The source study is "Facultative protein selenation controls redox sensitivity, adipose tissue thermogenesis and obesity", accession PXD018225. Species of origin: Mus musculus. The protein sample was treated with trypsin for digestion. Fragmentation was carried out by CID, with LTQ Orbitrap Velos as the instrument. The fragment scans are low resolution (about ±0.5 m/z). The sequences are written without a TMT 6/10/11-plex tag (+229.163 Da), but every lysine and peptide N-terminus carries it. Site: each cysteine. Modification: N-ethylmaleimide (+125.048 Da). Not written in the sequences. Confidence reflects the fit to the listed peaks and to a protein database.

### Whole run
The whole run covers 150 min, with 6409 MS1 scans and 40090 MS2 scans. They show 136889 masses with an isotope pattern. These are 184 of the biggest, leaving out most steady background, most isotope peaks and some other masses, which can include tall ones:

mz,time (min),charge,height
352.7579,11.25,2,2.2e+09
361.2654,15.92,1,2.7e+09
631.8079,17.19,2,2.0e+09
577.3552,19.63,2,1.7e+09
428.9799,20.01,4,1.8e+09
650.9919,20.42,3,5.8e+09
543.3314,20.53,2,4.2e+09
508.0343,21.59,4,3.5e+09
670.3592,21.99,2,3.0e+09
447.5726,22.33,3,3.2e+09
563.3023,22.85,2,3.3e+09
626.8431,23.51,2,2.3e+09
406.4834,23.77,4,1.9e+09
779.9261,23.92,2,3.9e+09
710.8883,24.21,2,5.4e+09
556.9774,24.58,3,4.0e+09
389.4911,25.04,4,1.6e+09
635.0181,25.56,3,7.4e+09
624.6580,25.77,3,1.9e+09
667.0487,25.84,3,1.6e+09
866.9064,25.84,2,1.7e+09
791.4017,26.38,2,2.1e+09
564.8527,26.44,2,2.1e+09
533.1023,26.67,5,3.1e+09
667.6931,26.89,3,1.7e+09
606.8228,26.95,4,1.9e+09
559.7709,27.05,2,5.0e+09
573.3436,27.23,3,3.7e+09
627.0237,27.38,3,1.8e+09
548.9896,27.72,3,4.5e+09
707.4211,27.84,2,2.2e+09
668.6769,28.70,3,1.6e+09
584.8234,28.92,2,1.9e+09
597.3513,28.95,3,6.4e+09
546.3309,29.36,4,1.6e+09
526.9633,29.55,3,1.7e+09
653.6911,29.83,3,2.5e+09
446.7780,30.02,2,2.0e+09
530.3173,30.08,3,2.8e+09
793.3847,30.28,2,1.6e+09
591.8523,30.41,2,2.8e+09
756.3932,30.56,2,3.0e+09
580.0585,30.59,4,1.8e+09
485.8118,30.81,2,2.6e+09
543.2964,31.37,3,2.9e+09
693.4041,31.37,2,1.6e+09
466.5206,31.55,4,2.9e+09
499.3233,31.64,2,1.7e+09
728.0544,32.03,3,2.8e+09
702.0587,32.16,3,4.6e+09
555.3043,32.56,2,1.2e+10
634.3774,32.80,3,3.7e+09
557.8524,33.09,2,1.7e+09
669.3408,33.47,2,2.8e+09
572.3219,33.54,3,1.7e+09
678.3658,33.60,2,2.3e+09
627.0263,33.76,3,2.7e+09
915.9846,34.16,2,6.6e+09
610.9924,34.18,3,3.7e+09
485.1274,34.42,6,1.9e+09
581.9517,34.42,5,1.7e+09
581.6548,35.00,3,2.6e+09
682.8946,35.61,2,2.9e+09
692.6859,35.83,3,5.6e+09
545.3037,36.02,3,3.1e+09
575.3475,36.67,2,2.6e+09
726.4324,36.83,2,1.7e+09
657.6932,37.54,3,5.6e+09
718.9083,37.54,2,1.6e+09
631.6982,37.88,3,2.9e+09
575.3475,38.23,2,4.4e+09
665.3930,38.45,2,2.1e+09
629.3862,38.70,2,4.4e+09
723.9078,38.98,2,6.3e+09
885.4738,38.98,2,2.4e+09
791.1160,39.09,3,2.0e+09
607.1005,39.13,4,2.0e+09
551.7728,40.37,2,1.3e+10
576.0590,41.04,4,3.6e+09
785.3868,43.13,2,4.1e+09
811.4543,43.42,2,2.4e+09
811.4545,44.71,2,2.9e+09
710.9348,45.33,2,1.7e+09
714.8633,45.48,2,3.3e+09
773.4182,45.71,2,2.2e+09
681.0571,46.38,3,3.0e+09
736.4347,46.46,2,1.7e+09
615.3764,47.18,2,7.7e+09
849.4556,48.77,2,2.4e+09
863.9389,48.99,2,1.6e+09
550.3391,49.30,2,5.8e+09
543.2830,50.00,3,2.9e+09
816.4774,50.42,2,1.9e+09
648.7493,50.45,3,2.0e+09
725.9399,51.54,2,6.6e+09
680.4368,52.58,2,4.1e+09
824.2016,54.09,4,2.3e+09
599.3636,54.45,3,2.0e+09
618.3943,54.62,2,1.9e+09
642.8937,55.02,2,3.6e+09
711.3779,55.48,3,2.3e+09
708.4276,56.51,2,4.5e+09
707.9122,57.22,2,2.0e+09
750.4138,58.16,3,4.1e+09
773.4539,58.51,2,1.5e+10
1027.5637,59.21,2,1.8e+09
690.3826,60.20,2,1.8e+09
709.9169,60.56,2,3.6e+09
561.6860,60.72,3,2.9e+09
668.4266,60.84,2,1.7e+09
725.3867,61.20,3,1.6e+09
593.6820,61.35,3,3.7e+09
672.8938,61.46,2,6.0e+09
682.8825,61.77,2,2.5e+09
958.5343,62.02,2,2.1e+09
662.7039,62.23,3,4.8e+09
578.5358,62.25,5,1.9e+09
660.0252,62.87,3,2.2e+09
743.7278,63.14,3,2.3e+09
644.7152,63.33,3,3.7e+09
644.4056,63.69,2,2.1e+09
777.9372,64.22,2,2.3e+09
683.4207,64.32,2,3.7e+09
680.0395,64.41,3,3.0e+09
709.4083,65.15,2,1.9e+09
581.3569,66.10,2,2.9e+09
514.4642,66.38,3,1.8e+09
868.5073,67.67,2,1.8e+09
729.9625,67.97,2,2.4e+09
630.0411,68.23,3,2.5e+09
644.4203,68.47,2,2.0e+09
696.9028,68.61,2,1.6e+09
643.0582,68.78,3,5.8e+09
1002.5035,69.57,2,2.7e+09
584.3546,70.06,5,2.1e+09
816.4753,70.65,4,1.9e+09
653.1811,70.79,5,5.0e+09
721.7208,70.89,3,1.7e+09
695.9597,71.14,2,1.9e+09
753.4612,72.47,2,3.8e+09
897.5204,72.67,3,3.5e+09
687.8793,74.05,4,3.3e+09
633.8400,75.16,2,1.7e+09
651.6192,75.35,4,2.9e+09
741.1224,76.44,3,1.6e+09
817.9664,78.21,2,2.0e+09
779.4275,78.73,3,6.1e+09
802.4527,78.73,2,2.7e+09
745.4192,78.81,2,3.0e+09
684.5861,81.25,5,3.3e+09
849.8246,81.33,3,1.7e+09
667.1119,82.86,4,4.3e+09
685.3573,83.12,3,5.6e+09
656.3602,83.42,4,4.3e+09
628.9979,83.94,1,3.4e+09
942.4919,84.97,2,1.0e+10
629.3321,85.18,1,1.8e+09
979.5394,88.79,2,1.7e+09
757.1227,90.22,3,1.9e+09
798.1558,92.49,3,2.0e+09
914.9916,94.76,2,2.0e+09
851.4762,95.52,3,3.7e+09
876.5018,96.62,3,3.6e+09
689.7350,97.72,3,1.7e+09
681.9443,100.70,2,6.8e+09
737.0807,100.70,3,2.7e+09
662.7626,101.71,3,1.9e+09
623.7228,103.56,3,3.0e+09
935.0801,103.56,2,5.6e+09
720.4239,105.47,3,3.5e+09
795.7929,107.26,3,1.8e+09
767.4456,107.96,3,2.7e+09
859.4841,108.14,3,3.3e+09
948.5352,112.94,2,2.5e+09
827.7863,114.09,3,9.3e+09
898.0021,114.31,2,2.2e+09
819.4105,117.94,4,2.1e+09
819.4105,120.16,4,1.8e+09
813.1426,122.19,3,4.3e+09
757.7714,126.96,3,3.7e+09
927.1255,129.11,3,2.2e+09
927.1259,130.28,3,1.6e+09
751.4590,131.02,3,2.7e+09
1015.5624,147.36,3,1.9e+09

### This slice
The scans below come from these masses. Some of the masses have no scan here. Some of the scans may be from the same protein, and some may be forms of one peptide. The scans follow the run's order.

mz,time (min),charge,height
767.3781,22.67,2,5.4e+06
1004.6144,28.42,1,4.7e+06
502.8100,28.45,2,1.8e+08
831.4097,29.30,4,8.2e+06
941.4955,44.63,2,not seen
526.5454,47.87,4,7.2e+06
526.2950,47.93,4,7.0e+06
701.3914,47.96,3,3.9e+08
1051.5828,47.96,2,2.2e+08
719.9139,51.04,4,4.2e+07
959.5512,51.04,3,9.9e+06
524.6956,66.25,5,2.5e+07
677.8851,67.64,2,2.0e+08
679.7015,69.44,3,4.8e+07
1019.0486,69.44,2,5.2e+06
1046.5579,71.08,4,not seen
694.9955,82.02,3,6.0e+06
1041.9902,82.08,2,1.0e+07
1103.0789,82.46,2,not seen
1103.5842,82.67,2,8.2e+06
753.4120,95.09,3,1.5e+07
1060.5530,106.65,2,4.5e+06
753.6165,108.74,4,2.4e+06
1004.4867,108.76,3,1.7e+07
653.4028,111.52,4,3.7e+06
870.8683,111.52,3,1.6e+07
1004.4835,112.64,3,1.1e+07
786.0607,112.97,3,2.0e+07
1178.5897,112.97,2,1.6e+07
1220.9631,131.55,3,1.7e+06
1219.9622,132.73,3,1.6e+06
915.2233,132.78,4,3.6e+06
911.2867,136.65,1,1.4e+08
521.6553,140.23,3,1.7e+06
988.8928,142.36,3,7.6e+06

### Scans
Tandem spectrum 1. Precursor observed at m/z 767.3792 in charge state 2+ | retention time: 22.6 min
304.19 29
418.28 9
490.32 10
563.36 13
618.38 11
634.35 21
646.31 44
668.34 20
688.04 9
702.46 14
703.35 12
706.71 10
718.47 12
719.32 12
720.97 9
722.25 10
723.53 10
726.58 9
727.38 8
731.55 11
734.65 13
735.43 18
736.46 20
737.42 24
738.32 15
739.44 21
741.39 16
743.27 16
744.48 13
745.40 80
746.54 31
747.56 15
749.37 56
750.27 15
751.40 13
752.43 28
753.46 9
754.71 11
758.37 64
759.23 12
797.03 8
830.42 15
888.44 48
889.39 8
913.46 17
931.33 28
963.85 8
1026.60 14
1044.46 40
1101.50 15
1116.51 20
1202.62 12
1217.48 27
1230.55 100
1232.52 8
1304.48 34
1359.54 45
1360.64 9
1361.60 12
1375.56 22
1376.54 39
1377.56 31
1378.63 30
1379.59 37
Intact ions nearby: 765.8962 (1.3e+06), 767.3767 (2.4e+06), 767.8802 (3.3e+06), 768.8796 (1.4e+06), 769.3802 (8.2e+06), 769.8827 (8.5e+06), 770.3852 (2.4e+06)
Rank 1: STCPSTLGEER (high, 99%)
Ion assignments:
304.19 y2
418.28 b2
490.32 y4
618.38 a3
646.31 b3
743.27 b4
758.37 parent-H2O^2+
830.42 b5
888.44 y8
889.39 y8 13C
913.46 b6-H2O
931.33 b6
1044.46 b7
1101.50 b8
1116.51 y9
1217.48 y10
1230.55 b9
1359.54 b10
1360.64 b10 13C

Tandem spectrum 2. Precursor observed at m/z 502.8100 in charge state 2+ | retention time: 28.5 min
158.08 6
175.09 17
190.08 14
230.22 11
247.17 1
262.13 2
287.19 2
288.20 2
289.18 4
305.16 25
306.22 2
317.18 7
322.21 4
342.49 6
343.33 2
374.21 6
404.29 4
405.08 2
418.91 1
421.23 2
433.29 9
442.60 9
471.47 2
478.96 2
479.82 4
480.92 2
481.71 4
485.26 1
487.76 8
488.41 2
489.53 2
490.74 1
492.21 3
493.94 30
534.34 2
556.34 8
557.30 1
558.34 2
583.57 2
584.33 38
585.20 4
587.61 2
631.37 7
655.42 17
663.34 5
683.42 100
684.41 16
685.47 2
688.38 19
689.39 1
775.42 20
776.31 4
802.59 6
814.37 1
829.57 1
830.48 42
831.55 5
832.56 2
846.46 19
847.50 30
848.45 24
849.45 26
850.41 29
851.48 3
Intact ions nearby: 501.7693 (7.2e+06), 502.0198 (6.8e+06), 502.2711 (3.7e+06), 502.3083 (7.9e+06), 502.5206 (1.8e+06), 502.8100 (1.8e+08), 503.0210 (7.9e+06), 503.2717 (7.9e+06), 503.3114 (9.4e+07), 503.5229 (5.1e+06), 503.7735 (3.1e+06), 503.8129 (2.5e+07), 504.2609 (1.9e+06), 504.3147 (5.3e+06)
Rank 1: SGPLVFR (high, 99%)
Ion assignments:
158.08 y1-NH3
175.09 y1
289.18 a1
305.16 y2-NH3
317.18 b1
322.21 y2
374.21 b2
404.29 y3-NH3
421.23 y3
493.94 parent-H2O^2+
556.34 a4
584.33 b4
585.20 b4 13C
631.37 y5
655.42 a5
683.42 b5
684.41 b5 13C
688.38 y6
689.39 y6 13C
830.48 b6
831.55 b6 13C

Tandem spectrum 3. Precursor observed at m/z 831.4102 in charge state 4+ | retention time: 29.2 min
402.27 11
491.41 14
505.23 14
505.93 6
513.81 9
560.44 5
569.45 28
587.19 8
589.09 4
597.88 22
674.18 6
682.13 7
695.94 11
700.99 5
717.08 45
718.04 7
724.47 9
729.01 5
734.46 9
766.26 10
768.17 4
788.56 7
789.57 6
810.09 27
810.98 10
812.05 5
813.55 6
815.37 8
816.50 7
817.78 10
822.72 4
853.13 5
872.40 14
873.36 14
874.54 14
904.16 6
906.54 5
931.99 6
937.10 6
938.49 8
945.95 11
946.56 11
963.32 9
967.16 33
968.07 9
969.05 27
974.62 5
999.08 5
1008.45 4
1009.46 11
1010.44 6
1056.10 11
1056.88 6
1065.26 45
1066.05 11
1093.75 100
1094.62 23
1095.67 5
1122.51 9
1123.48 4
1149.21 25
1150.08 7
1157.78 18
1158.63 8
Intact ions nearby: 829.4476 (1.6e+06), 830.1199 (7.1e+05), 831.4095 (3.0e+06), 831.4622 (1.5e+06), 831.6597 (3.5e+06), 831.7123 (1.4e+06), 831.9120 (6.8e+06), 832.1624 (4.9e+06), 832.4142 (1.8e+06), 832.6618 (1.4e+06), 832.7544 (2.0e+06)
Rank 1: GDQGPMGHQGPVGQEGEPGRPGSPGLPGMPGR (high, 99%)
Ion assignments:
402.27 b2
505.23 b8^2+
569.45 b9^2+
587.19 b4
597.88 b10^2+
695.94 b12^2+
717.08 y15^2+
724.47 b13^2+
734.46 b20^3+
788.56 b14^2+
810.09 y17^2+
815.37 b6
817.78 y25^3+
872.40 b7
938.49 y19^2+
945.95 b17^2+
967.16 y20^2+
1009.46 b8
1010.44 b8 13C
1056.10 y22-H2O^2+
1065.26 y22^2+
1093.75 y23^2+
1122.51 y12
1123.48 y12 13C
1157.78 y24^2+

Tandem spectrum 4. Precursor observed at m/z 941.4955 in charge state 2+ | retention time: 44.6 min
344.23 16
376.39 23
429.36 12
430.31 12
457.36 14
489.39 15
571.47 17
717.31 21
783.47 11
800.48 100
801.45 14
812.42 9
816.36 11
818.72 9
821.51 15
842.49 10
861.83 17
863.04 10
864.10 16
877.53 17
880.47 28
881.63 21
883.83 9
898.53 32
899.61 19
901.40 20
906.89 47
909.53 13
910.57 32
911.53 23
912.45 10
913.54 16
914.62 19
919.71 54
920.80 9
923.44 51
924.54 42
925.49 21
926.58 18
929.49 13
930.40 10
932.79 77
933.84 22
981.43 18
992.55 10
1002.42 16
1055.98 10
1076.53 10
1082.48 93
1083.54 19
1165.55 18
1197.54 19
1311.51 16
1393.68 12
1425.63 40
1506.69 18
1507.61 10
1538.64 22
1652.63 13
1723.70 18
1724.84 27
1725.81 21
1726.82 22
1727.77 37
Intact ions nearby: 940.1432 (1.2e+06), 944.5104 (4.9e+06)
Rank 1: NINNDTTYCIK (high, 99%)
Ion assignments:
344.23 b1
429.36 a2
457.36 b2
489.39 y2
717.31 y3
800.48 b5
801.45 b5 13C
880.47 y4
881.63 y4 13C
901.40 b6
932.79 parent-H2O^2+
981.43 y5
1002.42 b7
1082.48 y6
1083.54 y6 13C
1165.55 b8
1197.54 y7
1311.51 y8
1393.68 b9
1425.63 y9
1506.69 b10
1507.61 b10 13C
1538.64 y10

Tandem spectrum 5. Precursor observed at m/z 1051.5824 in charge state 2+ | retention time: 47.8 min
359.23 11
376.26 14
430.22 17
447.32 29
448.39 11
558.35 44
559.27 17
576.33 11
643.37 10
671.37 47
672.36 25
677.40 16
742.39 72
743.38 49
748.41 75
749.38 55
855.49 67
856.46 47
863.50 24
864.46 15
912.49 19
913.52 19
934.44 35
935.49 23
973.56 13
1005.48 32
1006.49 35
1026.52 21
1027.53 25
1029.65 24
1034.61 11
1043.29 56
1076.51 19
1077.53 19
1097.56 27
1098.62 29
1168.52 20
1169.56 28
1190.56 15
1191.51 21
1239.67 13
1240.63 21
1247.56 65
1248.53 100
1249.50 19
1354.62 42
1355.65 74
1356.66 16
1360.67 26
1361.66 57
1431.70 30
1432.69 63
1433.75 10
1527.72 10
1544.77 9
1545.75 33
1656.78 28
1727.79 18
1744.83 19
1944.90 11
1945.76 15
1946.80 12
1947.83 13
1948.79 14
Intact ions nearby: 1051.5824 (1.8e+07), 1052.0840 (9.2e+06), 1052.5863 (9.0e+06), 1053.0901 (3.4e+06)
Rank 1: EAQLALGNAAADATEAK (high, 99%)
Ion assignments:
359.23 b1 or y1-NH3
376.26 y1
430.22 b2
447.32 y2
448.39 y2 13C
558.35 b3
576.33 y3
643.37 a4
671.37 b4
672.36 b4 13C
677.40 y4
742.39 b5
748.41 y5
855.49 b6
856.46 b6 13C
863.50 y6
864.46 y6 13C
912.49 b7
934.44 y7
935.49 y7 13C
1005.48 y8
1026.52 b8
1076.51 y9
1097.56 b9
1168.52 b10
1190.56 y10
1239.67 b11
1247.56 y11
1354.62 b12
1360.67 y12
1431.70 y13
1527.72 y14-NH3
1544.77 y14

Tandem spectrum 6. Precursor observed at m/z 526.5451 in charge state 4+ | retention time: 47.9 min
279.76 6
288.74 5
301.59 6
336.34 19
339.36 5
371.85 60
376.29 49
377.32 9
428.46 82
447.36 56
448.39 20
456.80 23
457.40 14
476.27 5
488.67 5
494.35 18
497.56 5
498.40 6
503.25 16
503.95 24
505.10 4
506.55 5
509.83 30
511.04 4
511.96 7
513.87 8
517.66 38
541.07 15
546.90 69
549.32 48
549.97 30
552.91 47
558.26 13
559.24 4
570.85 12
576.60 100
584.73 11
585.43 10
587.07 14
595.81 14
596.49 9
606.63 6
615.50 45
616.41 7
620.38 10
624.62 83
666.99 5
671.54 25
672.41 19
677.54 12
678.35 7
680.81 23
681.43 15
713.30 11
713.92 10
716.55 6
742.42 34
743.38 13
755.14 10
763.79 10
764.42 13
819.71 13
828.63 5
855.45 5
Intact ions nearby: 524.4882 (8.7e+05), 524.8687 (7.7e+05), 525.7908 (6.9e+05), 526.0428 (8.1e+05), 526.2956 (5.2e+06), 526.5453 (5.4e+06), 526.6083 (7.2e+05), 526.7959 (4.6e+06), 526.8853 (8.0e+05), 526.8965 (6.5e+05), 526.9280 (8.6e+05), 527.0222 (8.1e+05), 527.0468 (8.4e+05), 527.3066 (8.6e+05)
Rank 1: EAQLALGNAAADATEAK via the M+1 peak (high, 99%)
Ion assignments:
288.74 y3^2+
339.36 y4^2+
376.29 y1
377.32 y1 13C
447.36 y2
448.39 y2 13C
503.25 y8^2+
513.87 b8^2+
549.32 b9^2+
558.26 b3
559.24 b3 13C
595.81 y10^2+
620.38 b11^2+
624.62 y11^2+
671.54 b4
677.54 y4
678.35 y4 13C
680.81 y12^2+
716.55 y13^2+
742.42 b5
743.38 b5 13C
755.14 b14-H2O^2+

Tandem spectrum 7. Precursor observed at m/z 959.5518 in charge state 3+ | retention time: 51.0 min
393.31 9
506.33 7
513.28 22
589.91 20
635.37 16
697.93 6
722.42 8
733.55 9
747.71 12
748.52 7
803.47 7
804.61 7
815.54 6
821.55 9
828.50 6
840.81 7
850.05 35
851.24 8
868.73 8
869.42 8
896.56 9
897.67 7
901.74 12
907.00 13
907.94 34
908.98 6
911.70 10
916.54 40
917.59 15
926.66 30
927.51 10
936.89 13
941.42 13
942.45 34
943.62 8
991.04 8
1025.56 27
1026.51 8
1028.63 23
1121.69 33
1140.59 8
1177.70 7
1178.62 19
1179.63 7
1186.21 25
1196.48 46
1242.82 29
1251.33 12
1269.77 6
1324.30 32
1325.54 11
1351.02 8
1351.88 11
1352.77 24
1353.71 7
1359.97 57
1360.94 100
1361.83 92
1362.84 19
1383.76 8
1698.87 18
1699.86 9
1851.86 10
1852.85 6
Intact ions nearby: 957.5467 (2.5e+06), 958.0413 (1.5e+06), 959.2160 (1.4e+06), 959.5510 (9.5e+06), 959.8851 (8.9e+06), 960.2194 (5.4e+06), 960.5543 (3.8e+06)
Rank 1: YLESVKPFANEDEYKK (high, 99%)
Ion assignments:
393.31 b1
506.33 b2
513.28 y4^2+
589.91 b6^2+
635.37 b3
722.42 b4
733.55 y2
747.71 b9^2+
803.47 b5-H2O
804.61 b10^2+
821.55 b5
840.81 y10-H2O^2+
850.05 y10^2+
869.42 b11^2+
896.56 y3
926.66 b12^2+
991.04 b13^2+
1025.56 y4
1026.51 y4 13C
1028.63 y11^2+
1121.69 y13^2+
1140.59 y5
1178.62 b6
1179.63 b6 13C
1186.21 y14^2+
1242.82 y15^2+
1251.33 b15^2+
1269.77 y6
1383.76 y7
1698.87 y10
1699.86 y10 13C
1851.86 b12
1852.85 b12 13C

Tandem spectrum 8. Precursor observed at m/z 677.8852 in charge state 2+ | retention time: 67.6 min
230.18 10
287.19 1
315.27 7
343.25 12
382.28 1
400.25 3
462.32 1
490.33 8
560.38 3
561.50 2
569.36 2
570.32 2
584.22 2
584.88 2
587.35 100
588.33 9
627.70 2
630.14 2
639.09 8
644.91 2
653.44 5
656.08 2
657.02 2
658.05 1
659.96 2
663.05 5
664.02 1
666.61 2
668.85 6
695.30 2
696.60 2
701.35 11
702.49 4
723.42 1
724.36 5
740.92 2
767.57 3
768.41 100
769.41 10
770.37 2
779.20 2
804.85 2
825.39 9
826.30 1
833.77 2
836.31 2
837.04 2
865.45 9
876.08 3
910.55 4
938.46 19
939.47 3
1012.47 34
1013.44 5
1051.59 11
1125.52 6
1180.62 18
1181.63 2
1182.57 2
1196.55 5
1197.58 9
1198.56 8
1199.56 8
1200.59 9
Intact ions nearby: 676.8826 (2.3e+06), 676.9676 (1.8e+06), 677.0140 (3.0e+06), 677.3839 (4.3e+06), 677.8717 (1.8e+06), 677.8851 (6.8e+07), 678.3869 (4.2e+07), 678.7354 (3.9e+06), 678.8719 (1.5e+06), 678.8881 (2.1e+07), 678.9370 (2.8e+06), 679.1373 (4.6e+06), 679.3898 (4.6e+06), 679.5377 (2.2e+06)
Rank 1: IFYDGILER (high, 99%)
Ion assignments:
315.27 a1
343.25 b1
400.25 y3-NH3
462.32 a2
490.33 b2
569.36 y5-H2O
587.35 y5
588.33 y5 13C
653.44 b3
668.85 parent-H2O^2+
768.41 b4
769.41 b4 13C
825.39 b5
826.30 b5 13C
865.45 y7
910.55 a6
938.46 b6
939.47 b6 13C
1012.47 y8
1013.44 y8 13C
1051.59 b7
1180.62 b8
1181.63 b8 13C

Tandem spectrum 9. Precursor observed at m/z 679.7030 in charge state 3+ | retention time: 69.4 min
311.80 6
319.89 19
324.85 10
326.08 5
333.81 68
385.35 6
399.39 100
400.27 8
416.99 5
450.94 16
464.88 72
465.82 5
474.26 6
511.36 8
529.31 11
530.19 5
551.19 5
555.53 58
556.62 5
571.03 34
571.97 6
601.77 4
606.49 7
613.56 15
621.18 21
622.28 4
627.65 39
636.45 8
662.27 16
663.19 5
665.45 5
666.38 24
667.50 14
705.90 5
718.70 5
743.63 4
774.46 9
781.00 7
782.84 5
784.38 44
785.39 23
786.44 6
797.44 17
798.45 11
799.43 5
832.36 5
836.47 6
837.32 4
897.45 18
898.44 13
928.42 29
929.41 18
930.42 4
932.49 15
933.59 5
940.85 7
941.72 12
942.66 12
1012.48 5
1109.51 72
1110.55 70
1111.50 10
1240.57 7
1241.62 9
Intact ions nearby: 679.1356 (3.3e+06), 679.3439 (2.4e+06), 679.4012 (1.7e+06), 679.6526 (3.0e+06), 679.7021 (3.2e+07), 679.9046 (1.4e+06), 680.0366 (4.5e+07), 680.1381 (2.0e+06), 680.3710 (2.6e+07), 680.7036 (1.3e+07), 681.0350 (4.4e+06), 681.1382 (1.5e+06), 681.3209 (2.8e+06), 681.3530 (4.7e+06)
Rank 1: VVTHMMPDLPNVGLER (high, 99%)
Ion assignments:
333.81 b4^2+
399.39 b5^2+
464.88 b6^2+
474.26 y4
511.36 b3-H2O
529.31 b3
530.19 b3 13C
555.53 y10^2+
571.03 b8^2+
621.18 y11^2+
627.65 b9^2+
666.38 b4
667.50 b4 13C
784.38 y7
785.39 y7 13C
797.44 b5
798.45 b5 13C
897.45 y8
898.44 y8 13C
928.42 b6
929.41 b6 13C
932.49 b15^2+
1012.48 y9
1109.51 y10
1240.57 y11

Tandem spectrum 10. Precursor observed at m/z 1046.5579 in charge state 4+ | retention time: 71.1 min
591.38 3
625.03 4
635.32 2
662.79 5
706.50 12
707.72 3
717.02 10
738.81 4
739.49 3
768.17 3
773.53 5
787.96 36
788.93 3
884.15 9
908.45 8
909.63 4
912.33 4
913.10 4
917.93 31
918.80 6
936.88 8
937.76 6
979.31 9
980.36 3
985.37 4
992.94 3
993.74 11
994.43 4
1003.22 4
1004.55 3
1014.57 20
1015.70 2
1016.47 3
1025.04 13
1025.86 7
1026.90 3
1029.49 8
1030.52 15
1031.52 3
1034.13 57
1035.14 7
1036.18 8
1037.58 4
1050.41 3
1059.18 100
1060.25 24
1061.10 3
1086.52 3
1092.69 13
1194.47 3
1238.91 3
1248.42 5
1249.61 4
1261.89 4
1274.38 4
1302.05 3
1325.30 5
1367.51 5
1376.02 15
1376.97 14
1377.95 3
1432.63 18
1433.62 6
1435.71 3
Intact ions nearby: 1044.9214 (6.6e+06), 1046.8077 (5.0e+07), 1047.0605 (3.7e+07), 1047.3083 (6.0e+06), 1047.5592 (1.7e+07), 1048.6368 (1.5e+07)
Rank 1: AKDKESLDPSNLMPPPNQTPSPDQPFTLSTSR (fairly high, 90%)
Ion assignments:
717.02 y13^2+
773.53 b3
787.96 b8^2+
884.15 b18^3+
908.45 y8
909.63 y8 13C
917.93 b19^3+
979.31 b21^3+
993.74 b12^2+
1025.04 y19-H2O^2+
1034.13 y19^2+
1059.18 b13^2+
1092.69 b24^3+
1376.02 b19^2+
1432.63 y13
1433.62 y13 13C

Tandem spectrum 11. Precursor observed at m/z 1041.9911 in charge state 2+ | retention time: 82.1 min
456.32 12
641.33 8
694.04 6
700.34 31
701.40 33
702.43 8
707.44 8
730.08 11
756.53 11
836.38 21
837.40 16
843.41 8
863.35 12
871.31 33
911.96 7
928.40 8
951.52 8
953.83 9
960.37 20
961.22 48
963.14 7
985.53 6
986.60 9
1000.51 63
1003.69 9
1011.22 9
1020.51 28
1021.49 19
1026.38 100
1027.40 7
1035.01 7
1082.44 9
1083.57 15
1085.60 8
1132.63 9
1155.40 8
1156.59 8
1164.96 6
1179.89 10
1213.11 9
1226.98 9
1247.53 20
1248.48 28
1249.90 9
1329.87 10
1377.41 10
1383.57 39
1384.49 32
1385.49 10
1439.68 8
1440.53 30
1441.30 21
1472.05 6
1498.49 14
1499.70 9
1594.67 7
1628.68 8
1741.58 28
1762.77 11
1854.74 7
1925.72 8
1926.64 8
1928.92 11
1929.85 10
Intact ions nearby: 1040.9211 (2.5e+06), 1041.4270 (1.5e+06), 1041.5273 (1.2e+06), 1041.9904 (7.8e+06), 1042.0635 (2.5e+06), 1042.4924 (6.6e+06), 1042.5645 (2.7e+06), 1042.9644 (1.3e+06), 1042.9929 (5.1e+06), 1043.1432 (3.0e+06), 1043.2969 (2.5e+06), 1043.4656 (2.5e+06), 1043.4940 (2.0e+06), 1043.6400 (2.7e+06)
Rank 1: ILEDCGFDEQQEFR (high, 99%)
Ion assignments:
456.32 b2
700.34 b4
707.44 y5
836.38 y6
871.31 y13^2+
928.40 b5
951.52 y7
985.53 b6
1132.63 b7
1155.40 y9
1247.53 b8
1383.57 y10
1384.49 y10 13C
1498.49 y11

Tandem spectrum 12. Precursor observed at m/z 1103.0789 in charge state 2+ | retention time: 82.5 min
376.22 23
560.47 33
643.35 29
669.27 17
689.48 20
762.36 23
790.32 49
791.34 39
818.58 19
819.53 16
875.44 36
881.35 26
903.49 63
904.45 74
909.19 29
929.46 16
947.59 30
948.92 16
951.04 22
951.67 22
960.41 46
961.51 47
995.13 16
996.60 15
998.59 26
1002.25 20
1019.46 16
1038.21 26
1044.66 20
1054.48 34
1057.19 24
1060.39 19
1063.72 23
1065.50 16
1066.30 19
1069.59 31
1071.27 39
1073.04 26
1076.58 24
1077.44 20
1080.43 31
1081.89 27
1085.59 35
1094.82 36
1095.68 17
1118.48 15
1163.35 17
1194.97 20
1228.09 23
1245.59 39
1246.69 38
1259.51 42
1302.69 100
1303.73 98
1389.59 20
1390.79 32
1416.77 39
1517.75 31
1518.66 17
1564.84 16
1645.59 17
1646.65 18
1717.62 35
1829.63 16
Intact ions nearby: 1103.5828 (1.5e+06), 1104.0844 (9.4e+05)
Rank 1: GCQFLGPAMQEEALK (high, 99%)
Ion assignments:
376.22 y1
560.47 y3
643.35 b3
689.48 y4
762.36 a4
790.32 b4
818.58 y5
875.44 a5
903.49 b5
929.46 y6-NH3
951.04 y14-H2O^2+
960.41 b6
1094.82 parent-NH3^2+
1245.59 y9
1246.69 y9 13C
1259.51 b9
1302.69 y10
1303.73 y10 13C
1645.59 b12
1646.65 b12 13C

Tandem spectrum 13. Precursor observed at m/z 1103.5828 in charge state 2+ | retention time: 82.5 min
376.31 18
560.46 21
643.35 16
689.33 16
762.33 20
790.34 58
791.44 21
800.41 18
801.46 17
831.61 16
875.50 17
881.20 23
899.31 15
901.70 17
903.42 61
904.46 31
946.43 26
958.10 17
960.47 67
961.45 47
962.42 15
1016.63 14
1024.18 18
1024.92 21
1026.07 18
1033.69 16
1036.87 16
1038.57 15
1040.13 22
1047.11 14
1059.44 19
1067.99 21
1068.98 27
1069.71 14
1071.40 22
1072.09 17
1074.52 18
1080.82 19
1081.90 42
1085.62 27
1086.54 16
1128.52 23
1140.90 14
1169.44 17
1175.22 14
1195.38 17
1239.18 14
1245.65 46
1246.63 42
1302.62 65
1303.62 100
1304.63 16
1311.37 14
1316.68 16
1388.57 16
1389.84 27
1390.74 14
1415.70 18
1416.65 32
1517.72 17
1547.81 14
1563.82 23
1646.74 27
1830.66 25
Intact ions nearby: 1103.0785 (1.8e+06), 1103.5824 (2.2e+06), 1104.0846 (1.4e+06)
Rank 1: GCQFLGPAMQEEALK via the M+1 peak (medium, 65%) / GCQFLGPAMQ(+0.98)EEALK (very low, 35%)
A deamidated peptide is hard to tell from a heavier isotope of the unmodified one.
Ion assignments under the best match:
376.31 y1
560.46 y3
643.35 b3
689.33 y4
762.33 a4
790.34 b4
791.44 b4 13C
800.41 y5-H2O
875.50 a5
903.42 b5
904.46 b5 13C
946.43 y6
960.47 b6
961.45 b6 13C
1128.52 b8
1245.65 y9
1246.63 y9 13C
1302.62 y10
1415.70 y11

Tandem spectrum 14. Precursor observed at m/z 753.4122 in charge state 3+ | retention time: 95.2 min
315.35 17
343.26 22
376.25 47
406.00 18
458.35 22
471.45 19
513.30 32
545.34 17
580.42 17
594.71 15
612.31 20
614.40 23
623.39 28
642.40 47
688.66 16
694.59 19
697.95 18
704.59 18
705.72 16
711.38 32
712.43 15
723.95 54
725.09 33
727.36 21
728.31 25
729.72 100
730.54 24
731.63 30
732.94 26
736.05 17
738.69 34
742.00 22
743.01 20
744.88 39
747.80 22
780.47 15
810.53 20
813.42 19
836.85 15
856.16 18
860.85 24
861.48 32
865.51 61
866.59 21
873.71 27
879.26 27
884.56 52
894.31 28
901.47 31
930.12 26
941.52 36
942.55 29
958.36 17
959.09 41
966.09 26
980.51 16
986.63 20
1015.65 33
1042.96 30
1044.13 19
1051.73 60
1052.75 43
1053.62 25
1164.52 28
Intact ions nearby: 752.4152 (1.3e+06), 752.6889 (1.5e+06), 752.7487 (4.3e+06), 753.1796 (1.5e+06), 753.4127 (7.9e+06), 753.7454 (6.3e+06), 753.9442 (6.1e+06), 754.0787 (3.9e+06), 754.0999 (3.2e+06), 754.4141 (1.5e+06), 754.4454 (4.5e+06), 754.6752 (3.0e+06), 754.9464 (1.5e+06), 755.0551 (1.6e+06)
Rank 1: LPAAEVMFCTLNTHK (high, 99%)
Ion assignments:
343.26 b1
376.25 y1
471.45 b7^2+
513.30 y2
614.40 y3
711.38 b5
712.43 b5 13C
728.31 y4
810.53 b6
873.71 b13^2+
941.52 b7
942.55 y6
958.36 y14^2+

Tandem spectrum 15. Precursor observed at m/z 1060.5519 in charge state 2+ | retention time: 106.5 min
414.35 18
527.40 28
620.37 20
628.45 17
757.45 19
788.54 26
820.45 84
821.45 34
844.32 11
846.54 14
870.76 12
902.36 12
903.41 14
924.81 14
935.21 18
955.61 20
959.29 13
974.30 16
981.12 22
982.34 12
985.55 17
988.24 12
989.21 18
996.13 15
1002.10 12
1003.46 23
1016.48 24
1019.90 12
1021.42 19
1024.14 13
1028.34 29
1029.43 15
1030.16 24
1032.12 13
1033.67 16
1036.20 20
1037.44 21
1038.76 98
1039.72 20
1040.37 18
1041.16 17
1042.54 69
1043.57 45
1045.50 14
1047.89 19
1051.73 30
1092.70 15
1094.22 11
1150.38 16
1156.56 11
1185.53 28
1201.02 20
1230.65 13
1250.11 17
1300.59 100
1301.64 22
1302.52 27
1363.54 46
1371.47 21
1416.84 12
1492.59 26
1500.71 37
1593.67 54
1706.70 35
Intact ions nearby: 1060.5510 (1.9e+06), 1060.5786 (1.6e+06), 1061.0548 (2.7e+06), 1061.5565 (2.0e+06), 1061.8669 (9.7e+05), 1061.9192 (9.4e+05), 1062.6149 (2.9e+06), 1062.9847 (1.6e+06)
Rank 1: ALLTECTVDAEAFNLR (high, 99%)
Ion assignments:
414.35 b2
527.40 b3
620.37 y5
628.45 b4
757.45 b5
820.45 y7
821.45 y7 13C
985.55 b6
1016.48 y9-H2O
1051.73 parent-H2O^2+
1185.53 b8
1300.59 b9
1301.64 b9 13C
1363.54 y11
1492.59 y12
1500.71 b11
1593.67 y13
1706.70 y14

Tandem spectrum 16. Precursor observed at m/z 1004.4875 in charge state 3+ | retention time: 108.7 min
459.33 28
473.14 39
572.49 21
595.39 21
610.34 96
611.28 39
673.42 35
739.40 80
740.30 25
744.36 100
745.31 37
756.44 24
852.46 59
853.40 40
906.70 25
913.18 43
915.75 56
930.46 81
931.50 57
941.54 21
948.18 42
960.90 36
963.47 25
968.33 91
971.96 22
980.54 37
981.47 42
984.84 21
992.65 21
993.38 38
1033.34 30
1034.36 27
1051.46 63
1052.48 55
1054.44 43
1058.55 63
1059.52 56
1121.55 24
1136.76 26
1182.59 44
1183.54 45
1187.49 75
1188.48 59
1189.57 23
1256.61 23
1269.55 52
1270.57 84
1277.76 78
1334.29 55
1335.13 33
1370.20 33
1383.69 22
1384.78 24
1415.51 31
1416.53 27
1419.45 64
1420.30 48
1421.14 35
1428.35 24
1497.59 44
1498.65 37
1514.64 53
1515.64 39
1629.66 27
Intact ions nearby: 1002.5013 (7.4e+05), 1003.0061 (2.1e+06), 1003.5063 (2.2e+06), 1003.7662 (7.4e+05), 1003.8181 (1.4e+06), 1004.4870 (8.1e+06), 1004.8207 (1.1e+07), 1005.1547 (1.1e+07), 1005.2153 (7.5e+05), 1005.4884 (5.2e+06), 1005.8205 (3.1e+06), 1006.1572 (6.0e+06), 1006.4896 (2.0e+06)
Rank 1: NDITAWQECVNNSMAQLEHQAVR (high, 99%)
Ion assignments:
459.33 b2
473.14 y4
610.34 y5
611.28 y5 13C
673.42 b4
739.40 y6
740.30 y6 13C
744.36 b5
745.31 b5 13C
852.46 y7
853.40 y7 13C
913.18 y15^2+
915.75 b13^2+
930.46 b6
931.50 b6 13C
963.47 y8-NH3
971.96 b14-H2O^2+
980.54 y8
1051.46 y9
1058.55 b7
1136.76 b17^2+
1182.59 y10
1187.49 b8
1188.48 b8 13C
1269.55 y11
1270.57 b19^2+
1334.29 b20^2+
1383.69 y12
1415.51 b9
1416.53 b9 13C
1419.45 b22^2+
1497.59 y13
1498.65 y13 13C
1514.64 b10
1515.64 b10 13C

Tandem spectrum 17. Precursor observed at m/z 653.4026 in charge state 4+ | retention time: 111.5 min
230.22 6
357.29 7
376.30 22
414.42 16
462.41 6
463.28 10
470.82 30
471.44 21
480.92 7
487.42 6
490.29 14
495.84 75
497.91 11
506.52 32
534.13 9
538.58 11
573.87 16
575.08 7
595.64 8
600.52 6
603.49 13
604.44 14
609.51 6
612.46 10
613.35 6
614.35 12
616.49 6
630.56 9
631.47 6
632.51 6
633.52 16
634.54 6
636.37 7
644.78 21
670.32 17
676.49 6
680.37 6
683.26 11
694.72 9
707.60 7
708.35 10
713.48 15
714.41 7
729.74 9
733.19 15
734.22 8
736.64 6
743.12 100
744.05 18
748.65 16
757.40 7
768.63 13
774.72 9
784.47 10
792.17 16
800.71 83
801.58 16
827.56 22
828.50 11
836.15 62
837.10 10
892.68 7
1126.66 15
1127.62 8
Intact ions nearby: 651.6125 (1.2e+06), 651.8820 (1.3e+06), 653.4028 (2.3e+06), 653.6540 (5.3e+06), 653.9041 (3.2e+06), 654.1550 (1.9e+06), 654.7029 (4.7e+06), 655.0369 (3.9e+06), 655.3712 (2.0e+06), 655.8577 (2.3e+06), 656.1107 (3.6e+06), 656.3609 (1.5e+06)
Rank 1: LLSAVNLADPAGLADKLNK (high, 99%)
Ion assignments:
357.29 b5^2+
376.30 y1
414.42 b6^2+
480.92 y4^2+
490.29 y2
495.84 y10^3+
506.52 b8^2+
534.13 y11^3+
538.58 y5^2+
573.87 y6^2+
595.64 y13^3+
603.49 y3 or b10-H2O^2+
612.46 b10^2+
614.35 b4
630.56 y7^2+
633.52 y14^3+
676.49 b12^2+
694.72 y9^2+
713.48 b5
714.41 b5 13C
733.19 b13^2+
743.12 y10^2+
768.63 b14^2+
800.71 y11^2+
827.56 b6
828.50 b6 13C
836.15 y12^2+
892.68 y13^2+
1126.66 b9
1127.62 b9 13C

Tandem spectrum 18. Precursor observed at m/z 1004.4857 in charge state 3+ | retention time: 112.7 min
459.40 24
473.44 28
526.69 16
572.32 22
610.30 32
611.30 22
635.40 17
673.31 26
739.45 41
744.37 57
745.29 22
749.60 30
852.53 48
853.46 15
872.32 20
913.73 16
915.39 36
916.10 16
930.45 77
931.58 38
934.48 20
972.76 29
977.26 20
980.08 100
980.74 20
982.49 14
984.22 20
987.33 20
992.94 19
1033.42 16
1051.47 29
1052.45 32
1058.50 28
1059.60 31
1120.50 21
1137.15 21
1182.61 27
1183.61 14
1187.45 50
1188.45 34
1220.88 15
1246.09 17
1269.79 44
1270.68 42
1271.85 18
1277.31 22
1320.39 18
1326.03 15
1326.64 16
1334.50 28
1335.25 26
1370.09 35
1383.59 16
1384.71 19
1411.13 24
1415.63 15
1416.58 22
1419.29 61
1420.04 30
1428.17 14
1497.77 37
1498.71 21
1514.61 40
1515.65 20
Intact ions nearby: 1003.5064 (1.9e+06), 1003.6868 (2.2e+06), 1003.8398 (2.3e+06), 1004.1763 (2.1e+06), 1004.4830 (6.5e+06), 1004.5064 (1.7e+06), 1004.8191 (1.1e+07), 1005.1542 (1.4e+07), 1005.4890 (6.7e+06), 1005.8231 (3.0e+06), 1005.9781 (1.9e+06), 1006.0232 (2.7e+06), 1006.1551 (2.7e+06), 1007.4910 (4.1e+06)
The same precursor as scan 16, but 4 min later. The peaks in common include scan 16's y4, y5, y6, y7, y9, y10, y12 and y13.
Rank 1: NDITAWQECVNNSMAQLEHQAVR (high, 99%)
Ion assignments:
459.40 b2
473.44 y4
572.32 b3
610.30 y5
635.40 y11^2+
673.31 b4
739.45 y6
744.37 b5
745.29 b5 13C
749.60 y13^2+
852.53 y7
853.46 y7 13C
872.32 b12^2+
915.39 b13^2+
930.45 b6
931.58 b6 13C
980.74 y8 or b14^2+
1051.47 y9
1058.50 b7
1137.15 b17^2+
1182.61 y10
1183.61 y10 13C
1187.45 b8
1188.45 b8 13C
1220.88 y20^2+
1269.79 y11 or b19^2+
1277.31 y21^2+
1334.50 y22^2+ or b20^2+
1370.09 b21^2+
1383.59 y12
1415.63 b9
1419.29 b22^2+
1497.77 y13
1498.71 y13 13C
1514.61 b10
1515.65 b10 13C

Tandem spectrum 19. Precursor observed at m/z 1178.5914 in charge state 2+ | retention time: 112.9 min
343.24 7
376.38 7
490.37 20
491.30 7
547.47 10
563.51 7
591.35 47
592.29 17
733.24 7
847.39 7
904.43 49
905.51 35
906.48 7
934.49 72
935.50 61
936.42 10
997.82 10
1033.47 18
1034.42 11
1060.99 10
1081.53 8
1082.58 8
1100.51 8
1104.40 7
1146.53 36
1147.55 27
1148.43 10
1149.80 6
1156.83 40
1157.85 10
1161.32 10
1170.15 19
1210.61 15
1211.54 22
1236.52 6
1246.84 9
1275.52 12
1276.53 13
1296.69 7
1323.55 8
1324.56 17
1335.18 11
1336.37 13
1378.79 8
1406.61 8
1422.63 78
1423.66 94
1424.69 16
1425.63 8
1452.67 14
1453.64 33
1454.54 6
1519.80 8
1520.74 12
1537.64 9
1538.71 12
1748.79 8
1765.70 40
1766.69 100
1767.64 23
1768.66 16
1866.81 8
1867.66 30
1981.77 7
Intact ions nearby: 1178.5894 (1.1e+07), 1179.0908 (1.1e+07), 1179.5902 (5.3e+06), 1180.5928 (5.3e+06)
Rank 1: LFTPMDFEIEGNCEK (high, 99%)
Ion assignments:
343.24 b1
376.38 y1
490.37 b2
491.30 b2 13C
563.51 a3
591.35 b3
592.29 b3 13C
733.24 y3
847.39 y4
904.43 y5
905.51 y5 13C
934.49 b6
1033.47 y6
1034.42 y6 13C
1081.53 b7
1146.53 y7
1147.55 y7 13C
1210.61 b8
1275.52 y8
1323.55 b9
1422.63 y9
1452.67 b10
1520.74 y10-NH3
1537.64 y10
1748.79 y12-NH3
1765.70 y12
1866.81 y13

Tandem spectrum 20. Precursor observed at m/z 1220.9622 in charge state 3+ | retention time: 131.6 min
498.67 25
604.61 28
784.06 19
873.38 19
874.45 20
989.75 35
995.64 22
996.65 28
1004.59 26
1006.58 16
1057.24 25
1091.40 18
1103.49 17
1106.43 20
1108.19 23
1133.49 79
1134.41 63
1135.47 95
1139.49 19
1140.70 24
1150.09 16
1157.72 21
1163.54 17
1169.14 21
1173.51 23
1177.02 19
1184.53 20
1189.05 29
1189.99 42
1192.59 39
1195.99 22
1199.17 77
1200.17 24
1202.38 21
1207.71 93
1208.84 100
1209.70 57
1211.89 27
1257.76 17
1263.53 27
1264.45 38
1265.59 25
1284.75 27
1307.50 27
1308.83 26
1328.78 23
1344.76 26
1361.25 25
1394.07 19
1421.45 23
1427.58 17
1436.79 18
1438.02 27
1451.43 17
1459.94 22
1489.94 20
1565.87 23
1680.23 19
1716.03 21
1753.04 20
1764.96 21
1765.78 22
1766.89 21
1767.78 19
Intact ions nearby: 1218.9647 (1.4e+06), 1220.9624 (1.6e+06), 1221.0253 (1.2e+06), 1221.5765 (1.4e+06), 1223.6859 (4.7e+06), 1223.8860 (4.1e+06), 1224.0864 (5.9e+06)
Rank 1: AMFYMMEPSETAFQTVEEVPDYVKK via the M+3 peak (medium, 80%) / other (very low, 20%)
Ion assignments:
604.61 y6^2+
873.38 b5
995.64 y4
1004.59 b6
1133.49 b7
1134.41 b7 13C
1177.02 b18^2+
1207.71 y6
1263.53 y18^2+
1764.96 y11

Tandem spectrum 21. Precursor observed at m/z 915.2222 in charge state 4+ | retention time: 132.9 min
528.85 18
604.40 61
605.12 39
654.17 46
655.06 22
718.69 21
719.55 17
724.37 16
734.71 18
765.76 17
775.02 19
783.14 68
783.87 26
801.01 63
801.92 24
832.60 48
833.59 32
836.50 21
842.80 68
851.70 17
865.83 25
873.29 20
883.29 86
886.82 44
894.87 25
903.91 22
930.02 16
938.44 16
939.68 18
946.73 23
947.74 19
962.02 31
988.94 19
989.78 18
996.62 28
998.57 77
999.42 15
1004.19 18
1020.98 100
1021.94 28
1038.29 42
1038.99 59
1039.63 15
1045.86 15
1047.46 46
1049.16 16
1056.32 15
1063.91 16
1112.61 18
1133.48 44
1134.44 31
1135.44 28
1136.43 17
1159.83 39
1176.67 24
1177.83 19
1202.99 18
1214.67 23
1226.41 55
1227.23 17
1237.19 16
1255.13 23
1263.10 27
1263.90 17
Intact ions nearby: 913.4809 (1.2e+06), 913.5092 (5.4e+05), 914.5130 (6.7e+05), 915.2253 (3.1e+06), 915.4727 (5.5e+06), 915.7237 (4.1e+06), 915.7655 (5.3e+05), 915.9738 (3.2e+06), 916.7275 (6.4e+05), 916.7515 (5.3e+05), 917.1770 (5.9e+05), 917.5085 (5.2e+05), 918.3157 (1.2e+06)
Rank 1: AMFYMMEPSETAFQTVEEVPDYVKK (high, 99%)
Ion assignments:
604.40 y6^2+
654.17 y7^2+
724.37 b4-H2O
783.14 y9^2+
801.01 b12-H2O^2+
832.60 y3
833.59 y3 13C
842.80 y18^3+
873.29 b5
883.29 b13^2+ or y11^2+
1020.98 y13^2+
1047.46 b16^2+
1056.32 y14^2+
1133.48 b7
1134.44 b7 13C
1176.67 b18^2+
1214.67 y17^2+
1226.41 b19^2+
1263.10 y18^2+

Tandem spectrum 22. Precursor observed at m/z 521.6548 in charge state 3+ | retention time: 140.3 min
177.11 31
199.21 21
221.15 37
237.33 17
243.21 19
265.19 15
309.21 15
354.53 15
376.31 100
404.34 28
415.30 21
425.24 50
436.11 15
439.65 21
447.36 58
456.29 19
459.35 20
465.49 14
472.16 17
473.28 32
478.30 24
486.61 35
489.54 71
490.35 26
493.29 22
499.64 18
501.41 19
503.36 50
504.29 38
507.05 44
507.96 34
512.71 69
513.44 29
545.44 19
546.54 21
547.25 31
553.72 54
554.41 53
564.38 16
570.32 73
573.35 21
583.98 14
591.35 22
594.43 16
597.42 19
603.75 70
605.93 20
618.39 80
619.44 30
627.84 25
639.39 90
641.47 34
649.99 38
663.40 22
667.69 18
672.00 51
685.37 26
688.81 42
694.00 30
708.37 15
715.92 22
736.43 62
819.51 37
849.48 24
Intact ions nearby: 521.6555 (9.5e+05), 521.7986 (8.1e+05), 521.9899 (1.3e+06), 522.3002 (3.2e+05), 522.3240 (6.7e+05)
Rank 1: no peptide assigned

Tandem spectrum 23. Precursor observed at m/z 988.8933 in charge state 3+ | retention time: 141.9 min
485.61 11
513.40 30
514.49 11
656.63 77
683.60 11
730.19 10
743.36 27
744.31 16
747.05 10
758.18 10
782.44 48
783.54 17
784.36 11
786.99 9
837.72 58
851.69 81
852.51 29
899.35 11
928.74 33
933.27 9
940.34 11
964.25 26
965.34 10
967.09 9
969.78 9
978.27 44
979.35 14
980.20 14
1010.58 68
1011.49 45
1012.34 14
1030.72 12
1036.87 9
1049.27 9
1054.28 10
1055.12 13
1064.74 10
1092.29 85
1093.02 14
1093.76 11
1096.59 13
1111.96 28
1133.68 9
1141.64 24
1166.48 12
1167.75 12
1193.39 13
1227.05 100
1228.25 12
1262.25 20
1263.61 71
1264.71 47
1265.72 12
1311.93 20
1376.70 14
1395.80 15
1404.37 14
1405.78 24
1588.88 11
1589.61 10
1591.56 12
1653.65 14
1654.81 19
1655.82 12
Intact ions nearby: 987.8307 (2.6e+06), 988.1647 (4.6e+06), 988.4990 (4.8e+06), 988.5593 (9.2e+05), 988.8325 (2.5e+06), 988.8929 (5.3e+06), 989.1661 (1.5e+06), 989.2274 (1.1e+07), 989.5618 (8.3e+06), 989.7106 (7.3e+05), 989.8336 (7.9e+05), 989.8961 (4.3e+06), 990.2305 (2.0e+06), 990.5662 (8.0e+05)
Rank 1: IGIPGDKGDFGWPGVPGLPGFPGIR (high, 99%)
Ion assignments:
513.40 b3
514.49 b3 13C
656.63 b9^2+
730.19 b10^2+
743.36 y7
744.31 y7 13C
782.44 b6
783.54 b6 13C
851.69 b12^2+
928.74 b14^2+
978.27 b15^2+
1010.58 y10
1011.49 y10 13C
1055.12 b17^2+
1092.29 y19^2+
1111.96 b18^2+
1227.05 y22^2+
1262.25 b21^2+
1263.61 y13
1264.71 y13 13C
1311.93 y24^2+
1395.80 b24^2+

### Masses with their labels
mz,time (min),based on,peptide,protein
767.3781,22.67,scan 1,STCPSTLGEER,Pnkd
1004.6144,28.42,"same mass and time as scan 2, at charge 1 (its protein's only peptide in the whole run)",SGPLVFR,Tmem87b (rests on one peptide)
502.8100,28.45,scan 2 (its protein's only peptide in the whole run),SGPLVFR,Tmem87b (rests on one peptide)
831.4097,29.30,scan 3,GDQGPMGHQGPVGQEGEPGRPGSPGLPGMPGR,Col4a2
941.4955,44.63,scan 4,NINNDTTYCIK,Lactb2
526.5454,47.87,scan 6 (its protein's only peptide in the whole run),EAQLALGNAAADATEAK via the M+1 peak,Lamc1 (rests on one peptide)
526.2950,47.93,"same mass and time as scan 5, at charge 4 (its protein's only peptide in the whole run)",EAQLALGNAAADATEAK,Lamc1 (rests on one peptide)
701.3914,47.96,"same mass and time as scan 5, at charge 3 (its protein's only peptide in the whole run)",EAQLALGNAAADATEAK,Lamc1 (rests on one peptide)
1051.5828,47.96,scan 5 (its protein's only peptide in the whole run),EAQLALGNAAADATEAK,Lamc1 (rests on one peptide)
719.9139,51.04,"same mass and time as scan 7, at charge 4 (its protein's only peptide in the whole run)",YLESVKPFANEDEYKK,Crot (rests on one peptide)
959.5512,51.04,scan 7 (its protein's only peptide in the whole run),YLESVKPFANEDEYKK,Crot (rests on one peptide)
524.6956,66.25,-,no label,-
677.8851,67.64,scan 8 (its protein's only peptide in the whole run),IFYDGILER,Nat8l (rests on one peptide)
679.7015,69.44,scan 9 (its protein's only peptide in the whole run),VVTHMMPDLPNVGLER,Elp3 (rests on one peptide)
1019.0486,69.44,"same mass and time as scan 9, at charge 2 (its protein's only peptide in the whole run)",VVTHMMPDLPNVGLER,Elp3 (rests on one peptide)
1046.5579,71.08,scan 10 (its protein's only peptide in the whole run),AKDKESLDPSNLMPPPNQTPSPDQPFTLSTSR,Hccs (rests on one peptide)
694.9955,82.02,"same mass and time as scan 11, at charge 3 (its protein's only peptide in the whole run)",ILEDCGFDEQQEFR,Tbc1d4 (rests on one peptide)
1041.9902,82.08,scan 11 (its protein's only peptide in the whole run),ILEDCGFDEQQEFR,Tbc1d4 (rests on one peptide)
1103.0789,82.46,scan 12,GCQFLGPAMQEEALK,Rc3h1 (or a close relative)
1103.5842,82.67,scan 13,GCQFLGPAMQEEALK via the M+1 peak (uncertain),Rc3h1 (or a close relative)
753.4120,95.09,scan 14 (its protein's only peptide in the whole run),LPAAEVMFCTLNTHK,Gipc1 (rests on one peptide)
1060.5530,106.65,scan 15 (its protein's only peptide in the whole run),ALLTECTVDAEAFNLR,Ankfy1 (rests on one peptide)
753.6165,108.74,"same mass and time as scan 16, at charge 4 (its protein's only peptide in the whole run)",NDITAWQECVNNSMAQLEHQAVR,Bcas2 (rests on one peptide)
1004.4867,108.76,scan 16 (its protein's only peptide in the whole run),NDITAWQECVNNSMAQLEHQAVR,Bcas2 (rests on one peptide)
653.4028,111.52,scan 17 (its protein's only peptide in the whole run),LLSAVNLADPAGLADKLNK,Atg2a (rests on one peptide)
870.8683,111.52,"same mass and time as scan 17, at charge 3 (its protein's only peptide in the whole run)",LLSAVNLADPAGLADKLNK,Atg2a (rests on one peptide)
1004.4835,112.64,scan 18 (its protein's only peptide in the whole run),NDITAWQECVNNSMAQLEHQAVR,Bcas2 (rests on one peptide)
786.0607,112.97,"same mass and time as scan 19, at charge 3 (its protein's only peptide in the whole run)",LFTPMDFEIEGNCEK,Sp100 (rests on one peptide)
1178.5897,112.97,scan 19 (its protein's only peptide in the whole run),LFTPMDFEIEGNCEK,Sp100 (rests on one peptide)
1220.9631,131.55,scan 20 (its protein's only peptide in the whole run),AMFYMMEPSETAFQTVEEVPDYVKK via the M+3 peak (uncertain),"Agmo, if the peptide is right (rests on one peptide)"
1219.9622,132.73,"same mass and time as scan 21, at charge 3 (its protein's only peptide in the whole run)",AMFYMMEPSETAFQTVEEVPDYVKK,Agmo (rests on one peptide)
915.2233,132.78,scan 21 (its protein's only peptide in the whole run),AMFYMMEPSETAFQTVEEVPDYVKK,Agmo (rests on one peptide)
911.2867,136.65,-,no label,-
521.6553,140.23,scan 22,no label,-
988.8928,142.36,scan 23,IGIPGDKGDFGWPGVPGLPGFPGIR,Col4a2

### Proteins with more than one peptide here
- Scans 3 and 23: 2 peptides of Collagen alpha-2(IV) chain (Col4a2, P08122). These scans cover residues 1164-1188 and 1448-1479 of its 1707 residues.